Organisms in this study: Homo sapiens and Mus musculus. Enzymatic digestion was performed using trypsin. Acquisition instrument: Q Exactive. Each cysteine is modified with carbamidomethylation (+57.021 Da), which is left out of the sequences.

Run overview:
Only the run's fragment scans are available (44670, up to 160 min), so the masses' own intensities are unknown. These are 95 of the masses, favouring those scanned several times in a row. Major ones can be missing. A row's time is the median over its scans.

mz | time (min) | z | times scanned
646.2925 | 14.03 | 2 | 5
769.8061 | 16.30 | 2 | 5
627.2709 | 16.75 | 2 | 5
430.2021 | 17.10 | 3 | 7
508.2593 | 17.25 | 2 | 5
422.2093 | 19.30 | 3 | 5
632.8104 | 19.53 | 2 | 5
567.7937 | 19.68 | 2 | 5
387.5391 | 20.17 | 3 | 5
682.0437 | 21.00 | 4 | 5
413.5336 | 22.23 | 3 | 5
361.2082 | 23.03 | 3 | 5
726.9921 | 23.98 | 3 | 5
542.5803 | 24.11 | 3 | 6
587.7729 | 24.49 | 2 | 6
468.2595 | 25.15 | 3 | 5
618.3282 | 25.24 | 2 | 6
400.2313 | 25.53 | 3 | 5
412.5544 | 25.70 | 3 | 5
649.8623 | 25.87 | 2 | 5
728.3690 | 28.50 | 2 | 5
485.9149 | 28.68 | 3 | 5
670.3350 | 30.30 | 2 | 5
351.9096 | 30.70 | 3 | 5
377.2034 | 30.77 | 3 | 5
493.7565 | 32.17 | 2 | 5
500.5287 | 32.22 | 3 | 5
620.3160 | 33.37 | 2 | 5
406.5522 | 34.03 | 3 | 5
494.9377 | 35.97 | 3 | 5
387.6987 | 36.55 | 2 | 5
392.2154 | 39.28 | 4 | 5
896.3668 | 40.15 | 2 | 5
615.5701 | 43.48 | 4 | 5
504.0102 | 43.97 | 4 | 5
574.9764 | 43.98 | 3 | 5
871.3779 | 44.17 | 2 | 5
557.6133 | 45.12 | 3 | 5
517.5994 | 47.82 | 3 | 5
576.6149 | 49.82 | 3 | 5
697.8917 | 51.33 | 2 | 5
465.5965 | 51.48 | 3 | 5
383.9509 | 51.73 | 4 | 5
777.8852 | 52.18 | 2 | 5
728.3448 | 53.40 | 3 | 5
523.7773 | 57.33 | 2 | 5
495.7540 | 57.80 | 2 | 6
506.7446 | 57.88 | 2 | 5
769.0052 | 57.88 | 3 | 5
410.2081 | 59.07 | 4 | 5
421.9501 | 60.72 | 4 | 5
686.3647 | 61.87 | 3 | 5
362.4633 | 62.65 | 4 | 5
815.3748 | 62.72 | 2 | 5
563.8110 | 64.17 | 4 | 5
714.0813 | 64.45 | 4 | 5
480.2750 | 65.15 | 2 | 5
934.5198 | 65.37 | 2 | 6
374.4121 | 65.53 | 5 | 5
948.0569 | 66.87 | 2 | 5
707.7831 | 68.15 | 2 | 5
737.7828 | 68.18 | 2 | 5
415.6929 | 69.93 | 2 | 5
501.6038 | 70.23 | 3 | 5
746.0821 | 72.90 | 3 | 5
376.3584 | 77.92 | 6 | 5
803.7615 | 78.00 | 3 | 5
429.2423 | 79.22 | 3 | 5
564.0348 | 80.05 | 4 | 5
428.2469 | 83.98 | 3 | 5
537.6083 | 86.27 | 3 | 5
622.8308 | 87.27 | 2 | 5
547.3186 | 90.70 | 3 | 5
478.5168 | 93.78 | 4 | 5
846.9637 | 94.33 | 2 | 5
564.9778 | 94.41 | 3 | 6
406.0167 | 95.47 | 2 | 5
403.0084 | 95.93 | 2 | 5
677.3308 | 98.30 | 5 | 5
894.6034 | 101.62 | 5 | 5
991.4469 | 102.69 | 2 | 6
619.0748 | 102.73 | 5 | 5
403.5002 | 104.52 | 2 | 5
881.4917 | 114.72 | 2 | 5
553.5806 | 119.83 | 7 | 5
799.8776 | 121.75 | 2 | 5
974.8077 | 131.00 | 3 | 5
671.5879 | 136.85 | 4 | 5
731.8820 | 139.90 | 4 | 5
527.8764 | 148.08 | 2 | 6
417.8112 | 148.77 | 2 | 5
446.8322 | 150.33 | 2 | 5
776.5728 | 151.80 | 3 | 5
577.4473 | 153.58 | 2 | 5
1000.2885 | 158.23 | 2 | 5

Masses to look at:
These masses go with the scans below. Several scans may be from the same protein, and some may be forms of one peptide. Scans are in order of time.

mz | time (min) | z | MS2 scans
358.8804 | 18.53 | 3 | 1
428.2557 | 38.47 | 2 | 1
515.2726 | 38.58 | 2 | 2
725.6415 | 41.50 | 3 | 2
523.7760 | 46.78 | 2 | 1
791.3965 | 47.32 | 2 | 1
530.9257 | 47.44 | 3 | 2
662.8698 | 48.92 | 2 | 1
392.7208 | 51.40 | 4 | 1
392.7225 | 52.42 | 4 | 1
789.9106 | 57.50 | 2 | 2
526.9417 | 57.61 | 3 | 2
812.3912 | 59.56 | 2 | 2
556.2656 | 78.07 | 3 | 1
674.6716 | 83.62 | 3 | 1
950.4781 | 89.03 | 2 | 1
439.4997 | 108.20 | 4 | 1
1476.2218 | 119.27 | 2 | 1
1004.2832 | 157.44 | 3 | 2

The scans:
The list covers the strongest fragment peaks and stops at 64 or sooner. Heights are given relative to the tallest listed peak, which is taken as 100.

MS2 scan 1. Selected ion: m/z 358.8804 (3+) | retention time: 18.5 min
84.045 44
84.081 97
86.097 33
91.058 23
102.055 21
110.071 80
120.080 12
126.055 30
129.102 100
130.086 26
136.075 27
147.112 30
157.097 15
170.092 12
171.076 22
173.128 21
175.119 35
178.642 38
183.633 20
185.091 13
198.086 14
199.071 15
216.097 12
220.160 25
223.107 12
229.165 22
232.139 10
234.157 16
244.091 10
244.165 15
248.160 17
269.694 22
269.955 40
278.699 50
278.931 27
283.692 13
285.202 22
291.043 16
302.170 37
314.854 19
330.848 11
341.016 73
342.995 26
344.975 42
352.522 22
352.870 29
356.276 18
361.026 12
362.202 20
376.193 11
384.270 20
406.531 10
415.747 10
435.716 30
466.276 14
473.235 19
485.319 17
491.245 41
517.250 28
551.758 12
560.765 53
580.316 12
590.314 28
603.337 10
Match: RKVTVENTK
ID confidence: 99%
Protein: Zinc finger CCCH domain-containing protein 13 (ZC3H13, Q5T200)
Peak annotations: 84.045 immonium E-H2O, 84.081 immonium K-NH3, 102.055 immonium E, 129.102 y1-H2O, 130.086 y1-NH3, 147.112 y1, 183.633 b3-H2O^2, 234.157 b4-H2O^2, 248.160 y2, 283.692 b5-H2O^2, 285.202 b2, 356.276 a3, 362.202 y3, 384.270 b3, 473.235 y4-H2O, 485.319 b4, 491.245 y4, 590.314 y5

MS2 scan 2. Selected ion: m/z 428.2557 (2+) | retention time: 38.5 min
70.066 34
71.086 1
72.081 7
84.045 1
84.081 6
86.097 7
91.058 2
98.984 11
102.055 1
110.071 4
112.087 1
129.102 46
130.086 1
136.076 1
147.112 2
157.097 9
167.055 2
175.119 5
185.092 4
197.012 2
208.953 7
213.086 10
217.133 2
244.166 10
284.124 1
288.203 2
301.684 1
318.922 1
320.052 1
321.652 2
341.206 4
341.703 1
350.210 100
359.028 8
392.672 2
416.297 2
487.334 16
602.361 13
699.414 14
Match: GVPDAKIR
ID confidence: 99%
Protein: Large ribosomal subunit protein uL16 (RPL10, P27635) (or a close relative)
Peak annotations: 70.066 immonium P, 72.081 immonium V, 84.081 immonium K-NH3, 86.097 immonium L/I, 112.087 immonium R-NH3, 129.102 a2, 157.097 b2, 175.119 y1, 185.092 internal-PD-CO, 213.086 internal-PD, 284.124 internal-PDA, 288.203 y2, 301.684 y5^2, 350.210 y6^2, 416.297 y3, 487.334 y4, 602.361 y5, 699.414 y6

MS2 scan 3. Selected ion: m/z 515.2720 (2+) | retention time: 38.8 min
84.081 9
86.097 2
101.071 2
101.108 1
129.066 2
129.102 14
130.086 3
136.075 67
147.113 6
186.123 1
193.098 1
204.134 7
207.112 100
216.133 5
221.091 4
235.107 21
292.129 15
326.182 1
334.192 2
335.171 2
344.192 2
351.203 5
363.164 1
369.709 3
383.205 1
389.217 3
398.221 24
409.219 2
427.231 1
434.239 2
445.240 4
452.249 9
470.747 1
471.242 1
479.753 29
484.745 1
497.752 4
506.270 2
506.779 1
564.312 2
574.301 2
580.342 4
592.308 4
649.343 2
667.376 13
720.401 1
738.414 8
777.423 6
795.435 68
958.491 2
Match: AYGASKTFGK
ID confidence: 99%
Protein: Replication protein A 70 kDa DNA-binding subunit (RPA1, P27694)
Peak annotations: 84.081 immonium K-NH3, 101.071 internal-GA-CO, 101.108 immonium K, 129.066 internal-GA, 129.102 y1-H2O, 130.086 y1-NH3, 136.075 immonium Y, 147.113 y1, 186.123 y2-H2O, 193.098 internal-YG-CO, 204.134 y2, 207.112 a2, 216.133 internal-SK, 221.091 internal-YG, 235.107 b2, 292.129 b3, 334.192 y6^2, 335.171 a4, 344.192 internal-GASK, 351.203 y3, 363.164 b4, 369.709 y7^2, 389.217 y8-H2O^2, 398.221 y8^2, 434.239 y4-H2O, 452.249 y4, 470.747 y9-H2O^2, 471.242 y9-NH3^2, 479.753 y9^2, 506.270 precursor-H2O^2, 580.342 y5, 667.376 y6, 720.401 y7-H2O, 738.414 y7, 777.423 y8-H2O, 795.435 y8, 958.491 y9

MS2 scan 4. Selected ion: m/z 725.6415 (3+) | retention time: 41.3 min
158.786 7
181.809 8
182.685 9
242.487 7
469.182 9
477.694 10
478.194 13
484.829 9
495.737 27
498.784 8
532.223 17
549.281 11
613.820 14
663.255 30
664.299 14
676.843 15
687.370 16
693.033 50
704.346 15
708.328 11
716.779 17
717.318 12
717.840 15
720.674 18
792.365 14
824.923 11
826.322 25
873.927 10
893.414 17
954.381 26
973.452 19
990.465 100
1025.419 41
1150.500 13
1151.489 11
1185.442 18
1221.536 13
Match: KENCMYQACPTQDCNKK
ID confidence: 99%
Protein: Replication protein A 70 kDa DNA-binding subunit (RPA1, P27694)
Peak annotations: 469.182 b7-NH3^2, 477.694 b7^2, 495.737 y8^2, 532.223 b4, 549.281 y4, 663.255 b5, 792.365 y6, 826.322 b6, 893.414 y7, 954.381 b7, 990.465 y8, 1025.419 b8, 1150.500 y9, 1185.442 b9, 1221.536 y10

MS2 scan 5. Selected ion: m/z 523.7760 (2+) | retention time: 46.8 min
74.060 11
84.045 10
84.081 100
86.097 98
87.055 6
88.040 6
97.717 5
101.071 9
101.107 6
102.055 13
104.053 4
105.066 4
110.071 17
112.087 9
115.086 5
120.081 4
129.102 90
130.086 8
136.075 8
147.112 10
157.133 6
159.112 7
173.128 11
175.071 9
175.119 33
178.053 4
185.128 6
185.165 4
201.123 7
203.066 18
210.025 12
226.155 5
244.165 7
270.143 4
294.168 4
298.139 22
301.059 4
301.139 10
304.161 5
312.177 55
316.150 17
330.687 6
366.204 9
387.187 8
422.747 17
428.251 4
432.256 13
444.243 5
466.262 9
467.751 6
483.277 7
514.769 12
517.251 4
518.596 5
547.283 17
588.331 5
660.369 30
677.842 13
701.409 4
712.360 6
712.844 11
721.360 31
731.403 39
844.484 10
Match: DSLALDKER
ID confidence: 99%
Protein: Zinc finger CCCH domain-containing protein 13 (ZC3H13, Q5T200)
Peak annotations: 84.045 immonium E-H2O, 84.081 immonium K-NH3, 86.097 immonium L/I, 88.040 a1, 101.107 immonium K, 102.055 immonium E, 112.087 immonium R-NH3, 157.133 internal-LA-CO, 173.128 internal-SL-CO, 175.071 a2, 175.119 y1, 185.128 internal-LA, 201.123 internal-SL, 203.066 b2, 298.139 b3-H2O, 304.161 y2, 316.150 b3, 330.687 y5^2, 366.204 y6^2, 387.187 b4, 422.747 y7^2, 428.251 internal-ALDK, 432.256 y3, 466.262 y8^2, 514.769 precursor-H2O^2, 547.283 y4, 660.369 y5, 731.403 y6, 844.484 y7

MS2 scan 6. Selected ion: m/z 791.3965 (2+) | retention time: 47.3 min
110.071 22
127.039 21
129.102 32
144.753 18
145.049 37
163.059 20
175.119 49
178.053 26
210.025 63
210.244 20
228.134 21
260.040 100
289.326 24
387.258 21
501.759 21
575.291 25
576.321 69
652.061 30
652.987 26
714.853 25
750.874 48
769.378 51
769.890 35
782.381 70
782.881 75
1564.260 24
Match: no reliable match

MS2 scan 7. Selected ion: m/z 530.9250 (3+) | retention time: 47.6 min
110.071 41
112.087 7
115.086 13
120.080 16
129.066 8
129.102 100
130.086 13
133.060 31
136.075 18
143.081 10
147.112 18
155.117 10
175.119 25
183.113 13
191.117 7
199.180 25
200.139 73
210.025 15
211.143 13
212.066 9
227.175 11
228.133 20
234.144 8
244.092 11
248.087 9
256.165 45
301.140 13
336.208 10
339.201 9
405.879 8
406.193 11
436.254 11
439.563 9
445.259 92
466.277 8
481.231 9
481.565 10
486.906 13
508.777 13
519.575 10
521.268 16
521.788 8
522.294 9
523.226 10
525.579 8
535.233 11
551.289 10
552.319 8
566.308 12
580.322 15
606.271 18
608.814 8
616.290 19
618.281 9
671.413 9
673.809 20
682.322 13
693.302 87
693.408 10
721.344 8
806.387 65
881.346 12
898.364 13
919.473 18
Match: NIKSHLGNVHDQDN
ID confidence: 90%
Protein: PEST proteolytic signal-containing nuclear protein (PCNP, Q8WW12)
Peak annotations: 110.071 immonium H, 133.060 y1, 200.139 a2, 228.133 b2, 248.087 y2, 339.201 b3-NH3, 466.277 internal-IKSH, 580.322 b5, 618.281 y11^2, 673.809 y12-NH3^2, 682.322 y12^2, 693.408 b6, 721.344 b13-NH3^2, 881.346 y8-NH3, 898.364 y8

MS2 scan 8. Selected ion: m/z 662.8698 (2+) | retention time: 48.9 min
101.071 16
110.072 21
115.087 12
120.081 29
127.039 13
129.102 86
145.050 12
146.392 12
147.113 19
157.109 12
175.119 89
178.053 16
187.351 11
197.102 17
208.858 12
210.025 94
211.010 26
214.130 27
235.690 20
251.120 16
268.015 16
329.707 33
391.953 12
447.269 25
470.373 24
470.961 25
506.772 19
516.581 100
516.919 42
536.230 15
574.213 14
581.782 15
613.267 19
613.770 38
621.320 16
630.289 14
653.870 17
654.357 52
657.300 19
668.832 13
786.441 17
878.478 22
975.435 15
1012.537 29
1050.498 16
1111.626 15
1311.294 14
Match: GRVPELPEKGSR
ID confidence: 90%
Protein: Zinc finger CCCH domain-containing protein 13 (ZC3H13, Q5T200)
Peak annotations: 157.109 y1-H2O, 175.119 y1, 197.102 b2-NH3, 214.130 b2, 447.269 y4, 506.772 y9^2, 653.870 precursor-H2O^2, 654.357 precursor-NH3^2, 786.441 y7, 878.478 b8, 1012.537 y9, 1111.626 y10

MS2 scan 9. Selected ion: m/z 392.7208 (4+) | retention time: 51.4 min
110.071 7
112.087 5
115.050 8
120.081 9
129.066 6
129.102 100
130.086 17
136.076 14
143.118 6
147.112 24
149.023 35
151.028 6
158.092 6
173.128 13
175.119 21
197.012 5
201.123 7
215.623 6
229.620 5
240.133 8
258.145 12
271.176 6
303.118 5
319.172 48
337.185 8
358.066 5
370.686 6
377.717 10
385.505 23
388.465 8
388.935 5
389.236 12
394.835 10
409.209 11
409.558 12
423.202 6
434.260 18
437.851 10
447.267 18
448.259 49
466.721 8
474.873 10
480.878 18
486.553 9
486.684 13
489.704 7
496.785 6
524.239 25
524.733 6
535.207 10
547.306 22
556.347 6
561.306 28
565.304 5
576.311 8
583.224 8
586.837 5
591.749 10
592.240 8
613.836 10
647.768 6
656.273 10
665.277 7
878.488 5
Match: SRGRVPELPEKGSR
ID confidence: 90%
Protein: Zinc finger CCCH domain-containing protein 13 (ZC3H13, Q5T200)
Peak annotations: 112.087 immonium R-NH3, 158.092 y1-NH3, 175.119 y1, 215.623 y4-NH3^2, 319.172 y3, 337.185 y6^2, 388.465 precursor-NH3^4, 447.267 y4, 448.259 b8^2, 496.785 b9^2, 547.306 y10-H2O^2, 561.306 b10^2, 576.311 y5, 878.488 b8-NH3

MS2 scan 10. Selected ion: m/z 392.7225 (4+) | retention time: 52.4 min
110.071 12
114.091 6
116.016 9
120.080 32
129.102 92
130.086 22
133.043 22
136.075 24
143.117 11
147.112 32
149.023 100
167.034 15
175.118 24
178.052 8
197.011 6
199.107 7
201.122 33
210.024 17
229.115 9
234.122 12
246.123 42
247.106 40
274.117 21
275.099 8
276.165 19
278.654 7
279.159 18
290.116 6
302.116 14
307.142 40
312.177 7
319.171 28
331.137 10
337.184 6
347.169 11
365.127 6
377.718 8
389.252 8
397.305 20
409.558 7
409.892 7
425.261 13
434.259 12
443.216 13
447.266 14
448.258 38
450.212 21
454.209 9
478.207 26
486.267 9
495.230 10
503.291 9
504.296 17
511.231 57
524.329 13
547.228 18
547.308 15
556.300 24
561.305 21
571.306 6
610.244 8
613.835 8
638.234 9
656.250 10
The same precursor as scan 9. The peaks in common include scan 9's b8^2, b10^2, y1, y3, y4 and y6^2.
Match: SRGRVPELPEKGSR
ID confidence: 90%
Protein: Zinc finger CCCH domain-containing protein 13 (ZC3H13, Q5T200)
Peak annotations: 175.118 y1, 319.171 y3, 337.184 y6^2, 447.266 y4, 448.258 b8^2, 561.305 b10^2

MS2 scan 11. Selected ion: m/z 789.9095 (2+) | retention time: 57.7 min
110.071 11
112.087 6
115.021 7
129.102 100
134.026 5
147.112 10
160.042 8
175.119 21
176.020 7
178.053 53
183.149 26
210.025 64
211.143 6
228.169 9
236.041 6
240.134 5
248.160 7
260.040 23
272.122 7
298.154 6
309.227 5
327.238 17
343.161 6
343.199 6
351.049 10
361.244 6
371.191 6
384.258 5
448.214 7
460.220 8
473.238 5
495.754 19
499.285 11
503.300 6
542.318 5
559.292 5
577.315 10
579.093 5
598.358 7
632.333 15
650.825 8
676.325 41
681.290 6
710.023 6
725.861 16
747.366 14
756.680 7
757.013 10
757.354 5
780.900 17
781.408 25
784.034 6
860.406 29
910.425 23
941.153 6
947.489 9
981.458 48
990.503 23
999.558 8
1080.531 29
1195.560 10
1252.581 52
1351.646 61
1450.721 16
Match: KVVGDVAYDEAKER
ID confidence: 99%
Protein: C-1-tetrahydrofolate synthase, cytoplasmic (MTHFD1, P11586)
Peak annotations: 112.087 immonium R-NH3, 175.119 y1, 211.143 b2-NH3, 228.169 b2, 272.122 internal-VGD, 309.227 b3-H2O, 327.238 b3, 343.161 internal-GDVA, 371.191 internal-VVGD, 384.258 b4, 499.285 b5, 503.300 y4, 598.358 b6, 632.333 y5, 676.325 y12^2, 725.861 y13^2, 747.366 y6, 780.900 precursor-H2O^2, 781.408 precursor-NH3^2, 910.425 y7, 947.489 b9, 981.458 y8, 1080.531 y9, 1195.560 y10, 1252.581 y11, 1351.646 y12, 1450.721 y13

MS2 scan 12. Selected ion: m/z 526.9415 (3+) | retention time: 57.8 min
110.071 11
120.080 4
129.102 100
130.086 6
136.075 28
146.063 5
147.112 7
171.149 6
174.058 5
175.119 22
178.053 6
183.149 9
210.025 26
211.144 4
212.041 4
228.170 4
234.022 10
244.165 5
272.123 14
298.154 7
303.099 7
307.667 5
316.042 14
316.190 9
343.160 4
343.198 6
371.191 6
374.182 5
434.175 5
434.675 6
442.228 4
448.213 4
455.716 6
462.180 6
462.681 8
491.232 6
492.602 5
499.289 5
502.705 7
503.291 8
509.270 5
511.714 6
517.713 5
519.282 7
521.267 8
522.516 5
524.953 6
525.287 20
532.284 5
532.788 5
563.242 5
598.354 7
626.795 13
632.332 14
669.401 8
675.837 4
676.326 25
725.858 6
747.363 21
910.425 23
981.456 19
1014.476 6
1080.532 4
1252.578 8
Same neutral mass as scan 11, in a different charge state and at about the same time. Recurring here: that scan's y5, y6, y7, y8, y9, y11, y12^2 and y13^2.
Match: KVVGDVAYDEAKER
ID confidence: 99%
Protein: C-1-tetrahydrofolate synthase, cytoplasmic (MTHFD1, P11586)
Peak annotations: 136.075 immonium Y, 175.119 y1, 211.144 b2-NH3, 228.170 b2, 272.123 internal-VGD, 307.667 y5-H2O^2, 343.160 internal-GDVA, 371.191 internal-VVGD, 374.182 y6^2, 455.716 y7^2, 491.232 y8^2, 499.289 b5, 503.291 y4, 521.267 precursor-NH3^3, 598.354 b6, 626.795 y11^2, 632.332 y5, 669.401 b7, 676.326 y12^2, 725.858 y13^2, 747.363 y6, 910.425 y7, 981.456 y8, 1080.532 y9, 1252.578 y11

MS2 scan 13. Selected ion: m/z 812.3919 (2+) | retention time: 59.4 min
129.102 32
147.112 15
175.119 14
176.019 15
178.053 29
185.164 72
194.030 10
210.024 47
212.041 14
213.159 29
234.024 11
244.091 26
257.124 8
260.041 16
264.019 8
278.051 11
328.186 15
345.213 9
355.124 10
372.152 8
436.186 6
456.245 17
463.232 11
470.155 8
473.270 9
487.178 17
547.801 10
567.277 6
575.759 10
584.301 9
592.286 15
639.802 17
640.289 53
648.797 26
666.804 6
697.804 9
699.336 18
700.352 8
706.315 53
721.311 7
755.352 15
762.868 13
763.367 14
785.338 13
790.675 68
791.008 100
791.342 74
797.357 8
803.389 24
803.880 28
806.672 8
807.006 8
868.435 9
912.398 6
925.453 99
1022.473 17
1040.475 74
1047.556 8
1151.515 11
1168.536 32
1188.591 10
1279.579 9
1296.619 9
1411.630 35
Match: VIDQQN(deam)GLYRCEK
ID confidence: 99%
Protein: Replication protein A 70 kDa DNA-binding subunit (RPA1, P27694)
Peak annotations: 129.102 y1-H2O, 147.112 y1, 185.164 a2, 213.159 b2, 244.091 internal-DQ, 257.124 internal-QQ, 328.186 b3, 372.152 internal-DQQ, 436.186 y3, 456.245 b4, 463.232 y7^2, 487.178 internal-DQQN(deam), 567.277 b5-NH3, 575.759 y9-H2O^2, 584.301 b5, 592.286 y4, 639.802 y10-H2O^2, 640.289 y10-NH3^2, 648.797 y10^2, 697.804 y11-NH3^2, 699.336 b6, 706.315 y11^2, 755.352 y5, 762.868 y12^2, 763.367 y12^2 iso1, 803.389 precursor-H2O^2, 803.880 precursor-NH3^2, 868.435 y6, 925.453 y7, 1022.473 y8-H2O, 1040.475 y8, 1151.515 y9-NH3, 1168.536 y9, 1188.591 b10, 1279.579 y10-NH3, 1296.619 y10, 1411.630 y11

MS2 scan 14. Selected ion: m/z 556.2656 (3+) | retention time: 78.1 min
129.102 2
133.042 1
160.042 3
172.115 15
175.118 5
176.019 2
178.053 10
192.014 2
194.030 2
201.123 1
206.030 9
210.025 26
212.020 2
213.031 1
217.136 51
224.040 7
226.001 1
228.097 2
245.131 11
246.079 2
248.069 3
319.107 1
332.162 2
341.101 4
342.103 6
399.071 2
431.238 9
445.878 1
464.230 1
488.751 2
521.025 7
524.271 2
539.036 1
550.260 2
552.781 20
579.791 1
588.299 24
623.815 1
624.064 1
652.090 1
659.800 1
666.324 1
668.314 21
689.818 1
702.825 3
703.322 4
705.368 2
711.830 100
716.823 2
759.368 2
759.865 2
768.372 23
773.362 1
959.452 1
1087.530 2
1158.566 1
Match: MLSCAGADRLQTGMR
ID confidence: 99%
Protein: Large ribosomal subunit protein uL16 (RPL10, P27635) (or a close relative)
Peak annotations: 133.042 immonium C(cam), 175.118 y1, 201.123 internal-LS, 217.136 a2, 245.131 b2, 248.069 internal-SC, 319.107 internal-SCA, 332.162 b3, 431.238 y7^2, 445.878 y12^3, 464.230 y4, 488.751 y8^2, 524.271 y9^2, 550.260 precursor-H2O^3, 552.781 y10^2, 579.791 y11-NH3^2, 588.299 y11^2, 659.800 y12-NH3^2, 668.314 y12^2, 702.825 y13-H2O^2, 703.322 y13-NH3^2, 705.368 y6, 711.830 y13^2, 759.368 y14-H2O^2, 759.865 y14-NH3^2, 768.372 y14^2, 1087.530 y10-NH3, 1158.566 y11-NH3

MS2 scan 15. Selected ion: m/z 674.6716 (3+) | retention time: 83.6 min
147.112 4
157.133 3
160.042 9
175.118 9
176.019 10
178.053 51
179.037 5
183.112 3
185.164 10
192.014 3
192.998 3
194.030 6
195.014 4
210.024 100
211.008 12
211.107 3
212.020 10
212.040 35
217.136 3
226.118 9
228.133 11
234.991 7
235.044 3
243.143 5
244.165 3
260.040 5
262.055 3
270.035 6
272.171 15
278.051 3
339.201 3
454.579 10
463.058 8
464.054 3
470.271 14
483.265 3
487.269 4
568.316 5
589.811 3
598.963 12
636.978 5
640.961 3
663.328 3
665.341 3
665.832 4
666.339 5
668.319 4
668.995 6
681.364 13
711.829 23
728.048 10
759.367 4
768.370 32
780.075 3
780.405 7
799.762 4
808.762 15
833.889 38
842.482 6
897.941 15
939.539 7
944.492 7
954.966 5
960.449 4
Against scan 14, this peptide measures about 355.22 Da heavier. The peaks in common include scan 14's y1, y12^2, y13^2 and y14^2.
Match: INKMLSCAGADRLQTGMR
ID confidence: 90%
Protein: Large ribosomal subunit protein uL16 (RPL10, P27635) (or a close relative)
Peak annotations: 175.118 y1, 211.107 b2-NH3, 228.133 b2, 339.201 b3-NH3, 487.269 b4, 598.963 y16^3, 636.978 y17^3, 668.319 y12^2, 668.995 precursor-NH3^3, 711.829 y13^2, 759.367 y14-H2O^2, 768.370 y14^2, 833.889 y15^2, 897.941 y16^2, 954.966 y17^2

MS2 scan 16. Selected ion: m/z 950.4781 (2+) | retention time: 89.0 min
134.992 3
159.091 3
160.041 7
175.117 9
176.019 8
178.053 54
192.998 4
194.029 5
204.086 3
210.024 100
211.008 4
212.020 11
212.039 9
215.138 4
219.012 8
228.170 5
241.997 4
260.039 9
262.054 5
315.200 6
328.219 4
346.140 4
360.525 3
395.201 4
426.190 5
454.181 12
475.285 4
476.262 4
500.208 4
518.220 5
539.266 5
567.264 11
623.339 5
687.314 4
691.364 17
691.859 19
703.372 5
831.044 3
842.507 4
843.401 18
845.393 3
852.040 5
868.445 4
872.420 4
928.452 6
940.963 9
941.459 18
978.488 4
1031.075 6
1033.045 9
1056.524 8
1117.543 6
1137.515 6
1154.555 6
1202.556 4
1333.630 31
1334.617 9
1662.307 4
Match: ATVMDVKPVDYREYGR picked at isotope +1
ID confidence: 80%
Protein: Replication protein A 70 kDa DNA-binding subunit (RPA1, P27694), if the peptide is right
Peak annotations: 175.117 y1, 395.201 y3, 500.208 b5-H2O, 518.220 b5, 691.364 y11^2, 843.401 y6, 940.963 precursor-H2O^2, 941.459 precursor-NH3^2, 1056.524 b10, 1137.515 y9-NH3, 1154.555 y9, 1202.556 b11-NH3

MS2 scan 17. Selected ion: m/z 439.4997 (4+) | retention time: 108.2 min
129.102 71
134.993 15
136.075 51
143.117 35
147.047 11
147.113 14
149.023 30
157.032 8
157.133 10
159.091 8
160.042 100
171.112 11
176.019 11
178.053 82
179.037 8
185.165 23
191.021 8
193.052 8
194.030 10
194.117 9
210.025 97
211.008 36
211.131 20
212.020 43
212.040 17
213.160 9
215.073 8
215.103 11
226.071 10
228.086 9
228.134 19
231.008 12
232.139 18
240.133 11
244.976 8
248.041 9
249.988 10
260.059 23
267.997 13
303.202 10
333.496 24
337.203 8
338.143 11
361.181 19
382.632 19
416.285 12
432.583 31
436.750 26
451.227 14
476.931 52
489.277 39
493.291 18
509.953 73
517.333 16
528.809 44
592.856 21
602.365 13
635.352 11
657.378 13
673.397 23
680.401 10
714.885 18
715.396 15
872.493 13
Match: GGLVDEKALAQALKEGR
ID confidence: 99%
Protein: C-terminal-binding protein 1 (CTBP1, Q13363) (or a close relative)
Peak annotations: 228.134 b3, 232.139 y2, 337.203 y6^2, 361.181 y3, 436.750 y8^2, 476.931 y13^3, 489.277 y4, 493.291 y9^2, 509.953 y14^3, 528.809 y10^2, 592.856 y11^2, 602.365 y5, 657.378 y12^2, 673.397 y6, 714.885 y13^2, 872.493 y8

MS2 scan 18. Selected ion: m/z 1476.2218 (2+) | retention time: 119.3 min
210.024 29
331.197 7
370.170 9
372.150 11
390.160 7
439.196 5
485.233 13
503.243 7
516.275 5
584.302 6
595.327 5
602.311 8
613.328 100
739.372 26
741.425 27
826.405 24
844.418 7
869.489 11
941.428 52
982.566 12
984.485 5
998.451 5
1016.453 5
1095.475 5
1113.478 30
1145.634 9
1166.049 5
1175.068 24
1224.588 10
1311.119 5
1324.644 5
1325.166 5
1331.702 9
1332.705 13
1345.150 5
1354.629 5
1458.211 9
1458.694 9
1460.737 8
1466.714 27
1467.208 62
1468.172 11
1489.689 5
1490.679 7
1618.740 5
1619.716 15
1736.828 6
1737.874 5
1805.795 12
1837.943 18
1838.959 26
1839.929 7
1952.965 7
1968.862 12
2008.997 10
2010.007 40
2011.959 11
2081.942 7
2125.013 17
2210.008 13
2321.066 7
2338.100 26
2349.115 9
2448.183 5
Match: not identified

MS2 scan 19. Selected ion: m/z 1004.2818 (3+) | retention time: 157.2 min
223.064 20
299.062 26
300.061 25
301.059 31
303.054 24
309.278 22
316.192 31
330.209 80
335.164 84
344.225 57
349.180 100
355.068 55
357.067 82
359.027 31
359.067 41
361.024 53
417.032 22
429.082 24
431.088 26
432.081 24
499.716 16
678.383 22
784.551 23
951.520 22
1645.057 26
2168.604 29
Match: unknown

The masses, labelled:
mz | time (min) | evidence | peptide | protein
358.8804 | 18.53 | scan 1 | RKVTVENTK | ZC3H13
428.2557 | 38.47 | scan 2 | GVPDAKIR | RPL10 (or a close relative)
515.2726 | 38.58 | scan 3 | AYGASKTFGK | RPA1
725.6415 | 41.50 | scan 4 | KENCMYQACPTQDCNKK | RPA1
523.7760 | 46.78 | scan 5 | DSLALDKER | ZC3H13
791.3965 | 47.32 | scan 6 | not assigned | -
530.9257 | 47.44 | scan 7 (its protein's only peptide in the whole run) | NIKSHLGNVHDQDN | PCNP (rests on one peptide)
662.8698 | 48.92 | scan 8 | GRVPELPEKGSR | ZC3H13
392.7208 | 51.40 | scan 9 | SRGRVPELPEKGSR | ZC3H13
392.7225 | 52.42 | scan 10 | SRGRVPELPEKGSR | ZC3H13
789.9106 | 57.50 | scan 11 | KVVGDVAYDEAKER | MTHFD1
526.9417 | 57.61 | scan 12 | KVVGDVAYDEAKER | MTHFD1
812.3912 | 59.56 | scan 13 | VIDQQN(deam)GLYRCEK | RPA1
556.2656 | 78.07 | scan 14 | MLSCAGADRLQTGMR | RPL10 (or a close relative)
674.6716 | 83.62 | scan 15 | INKMLSCAGADRLQTGMR | RPL10 (or a close relative)
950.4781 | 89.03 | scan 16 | ATVMDVKPVDYREYGR picked at isotope +1 (uncertain) | RPA1, if the peptide is right
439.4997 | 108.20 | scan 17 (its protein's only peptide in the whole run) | GGLVDEKALAQALKEGR | CTBP1 (or a close relative) (rests on one peptide)
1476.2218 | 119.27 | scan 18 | not assigned | -
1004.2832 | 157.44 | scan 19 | not assigned | -

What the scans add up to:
- Scans 1, 5, 8, 9 and 10: 4 peptides of Zinc finger CCCH domain-containing protein 13 (ZC3H13, Q5T200). These scans cover residues 6-14, 563-576 and 1408-1416 of its 1668 residues.
- Scans 2, 14 and 15: 3 peptides of Large ribosomal subunit protein uL16 (RPL10, P27635). These scans cover residues 25-32 and 99-116 of its 214 residues. Each could also come from a close relative.
- Scans 3, 4 and 13: 3 peptides of Replication protein A 70 kDa DNA-binding subunit (RPA1, P27694). These scans cover residues 158-167 and 473-502 of its 616 residues. Scan 16 may belong here too.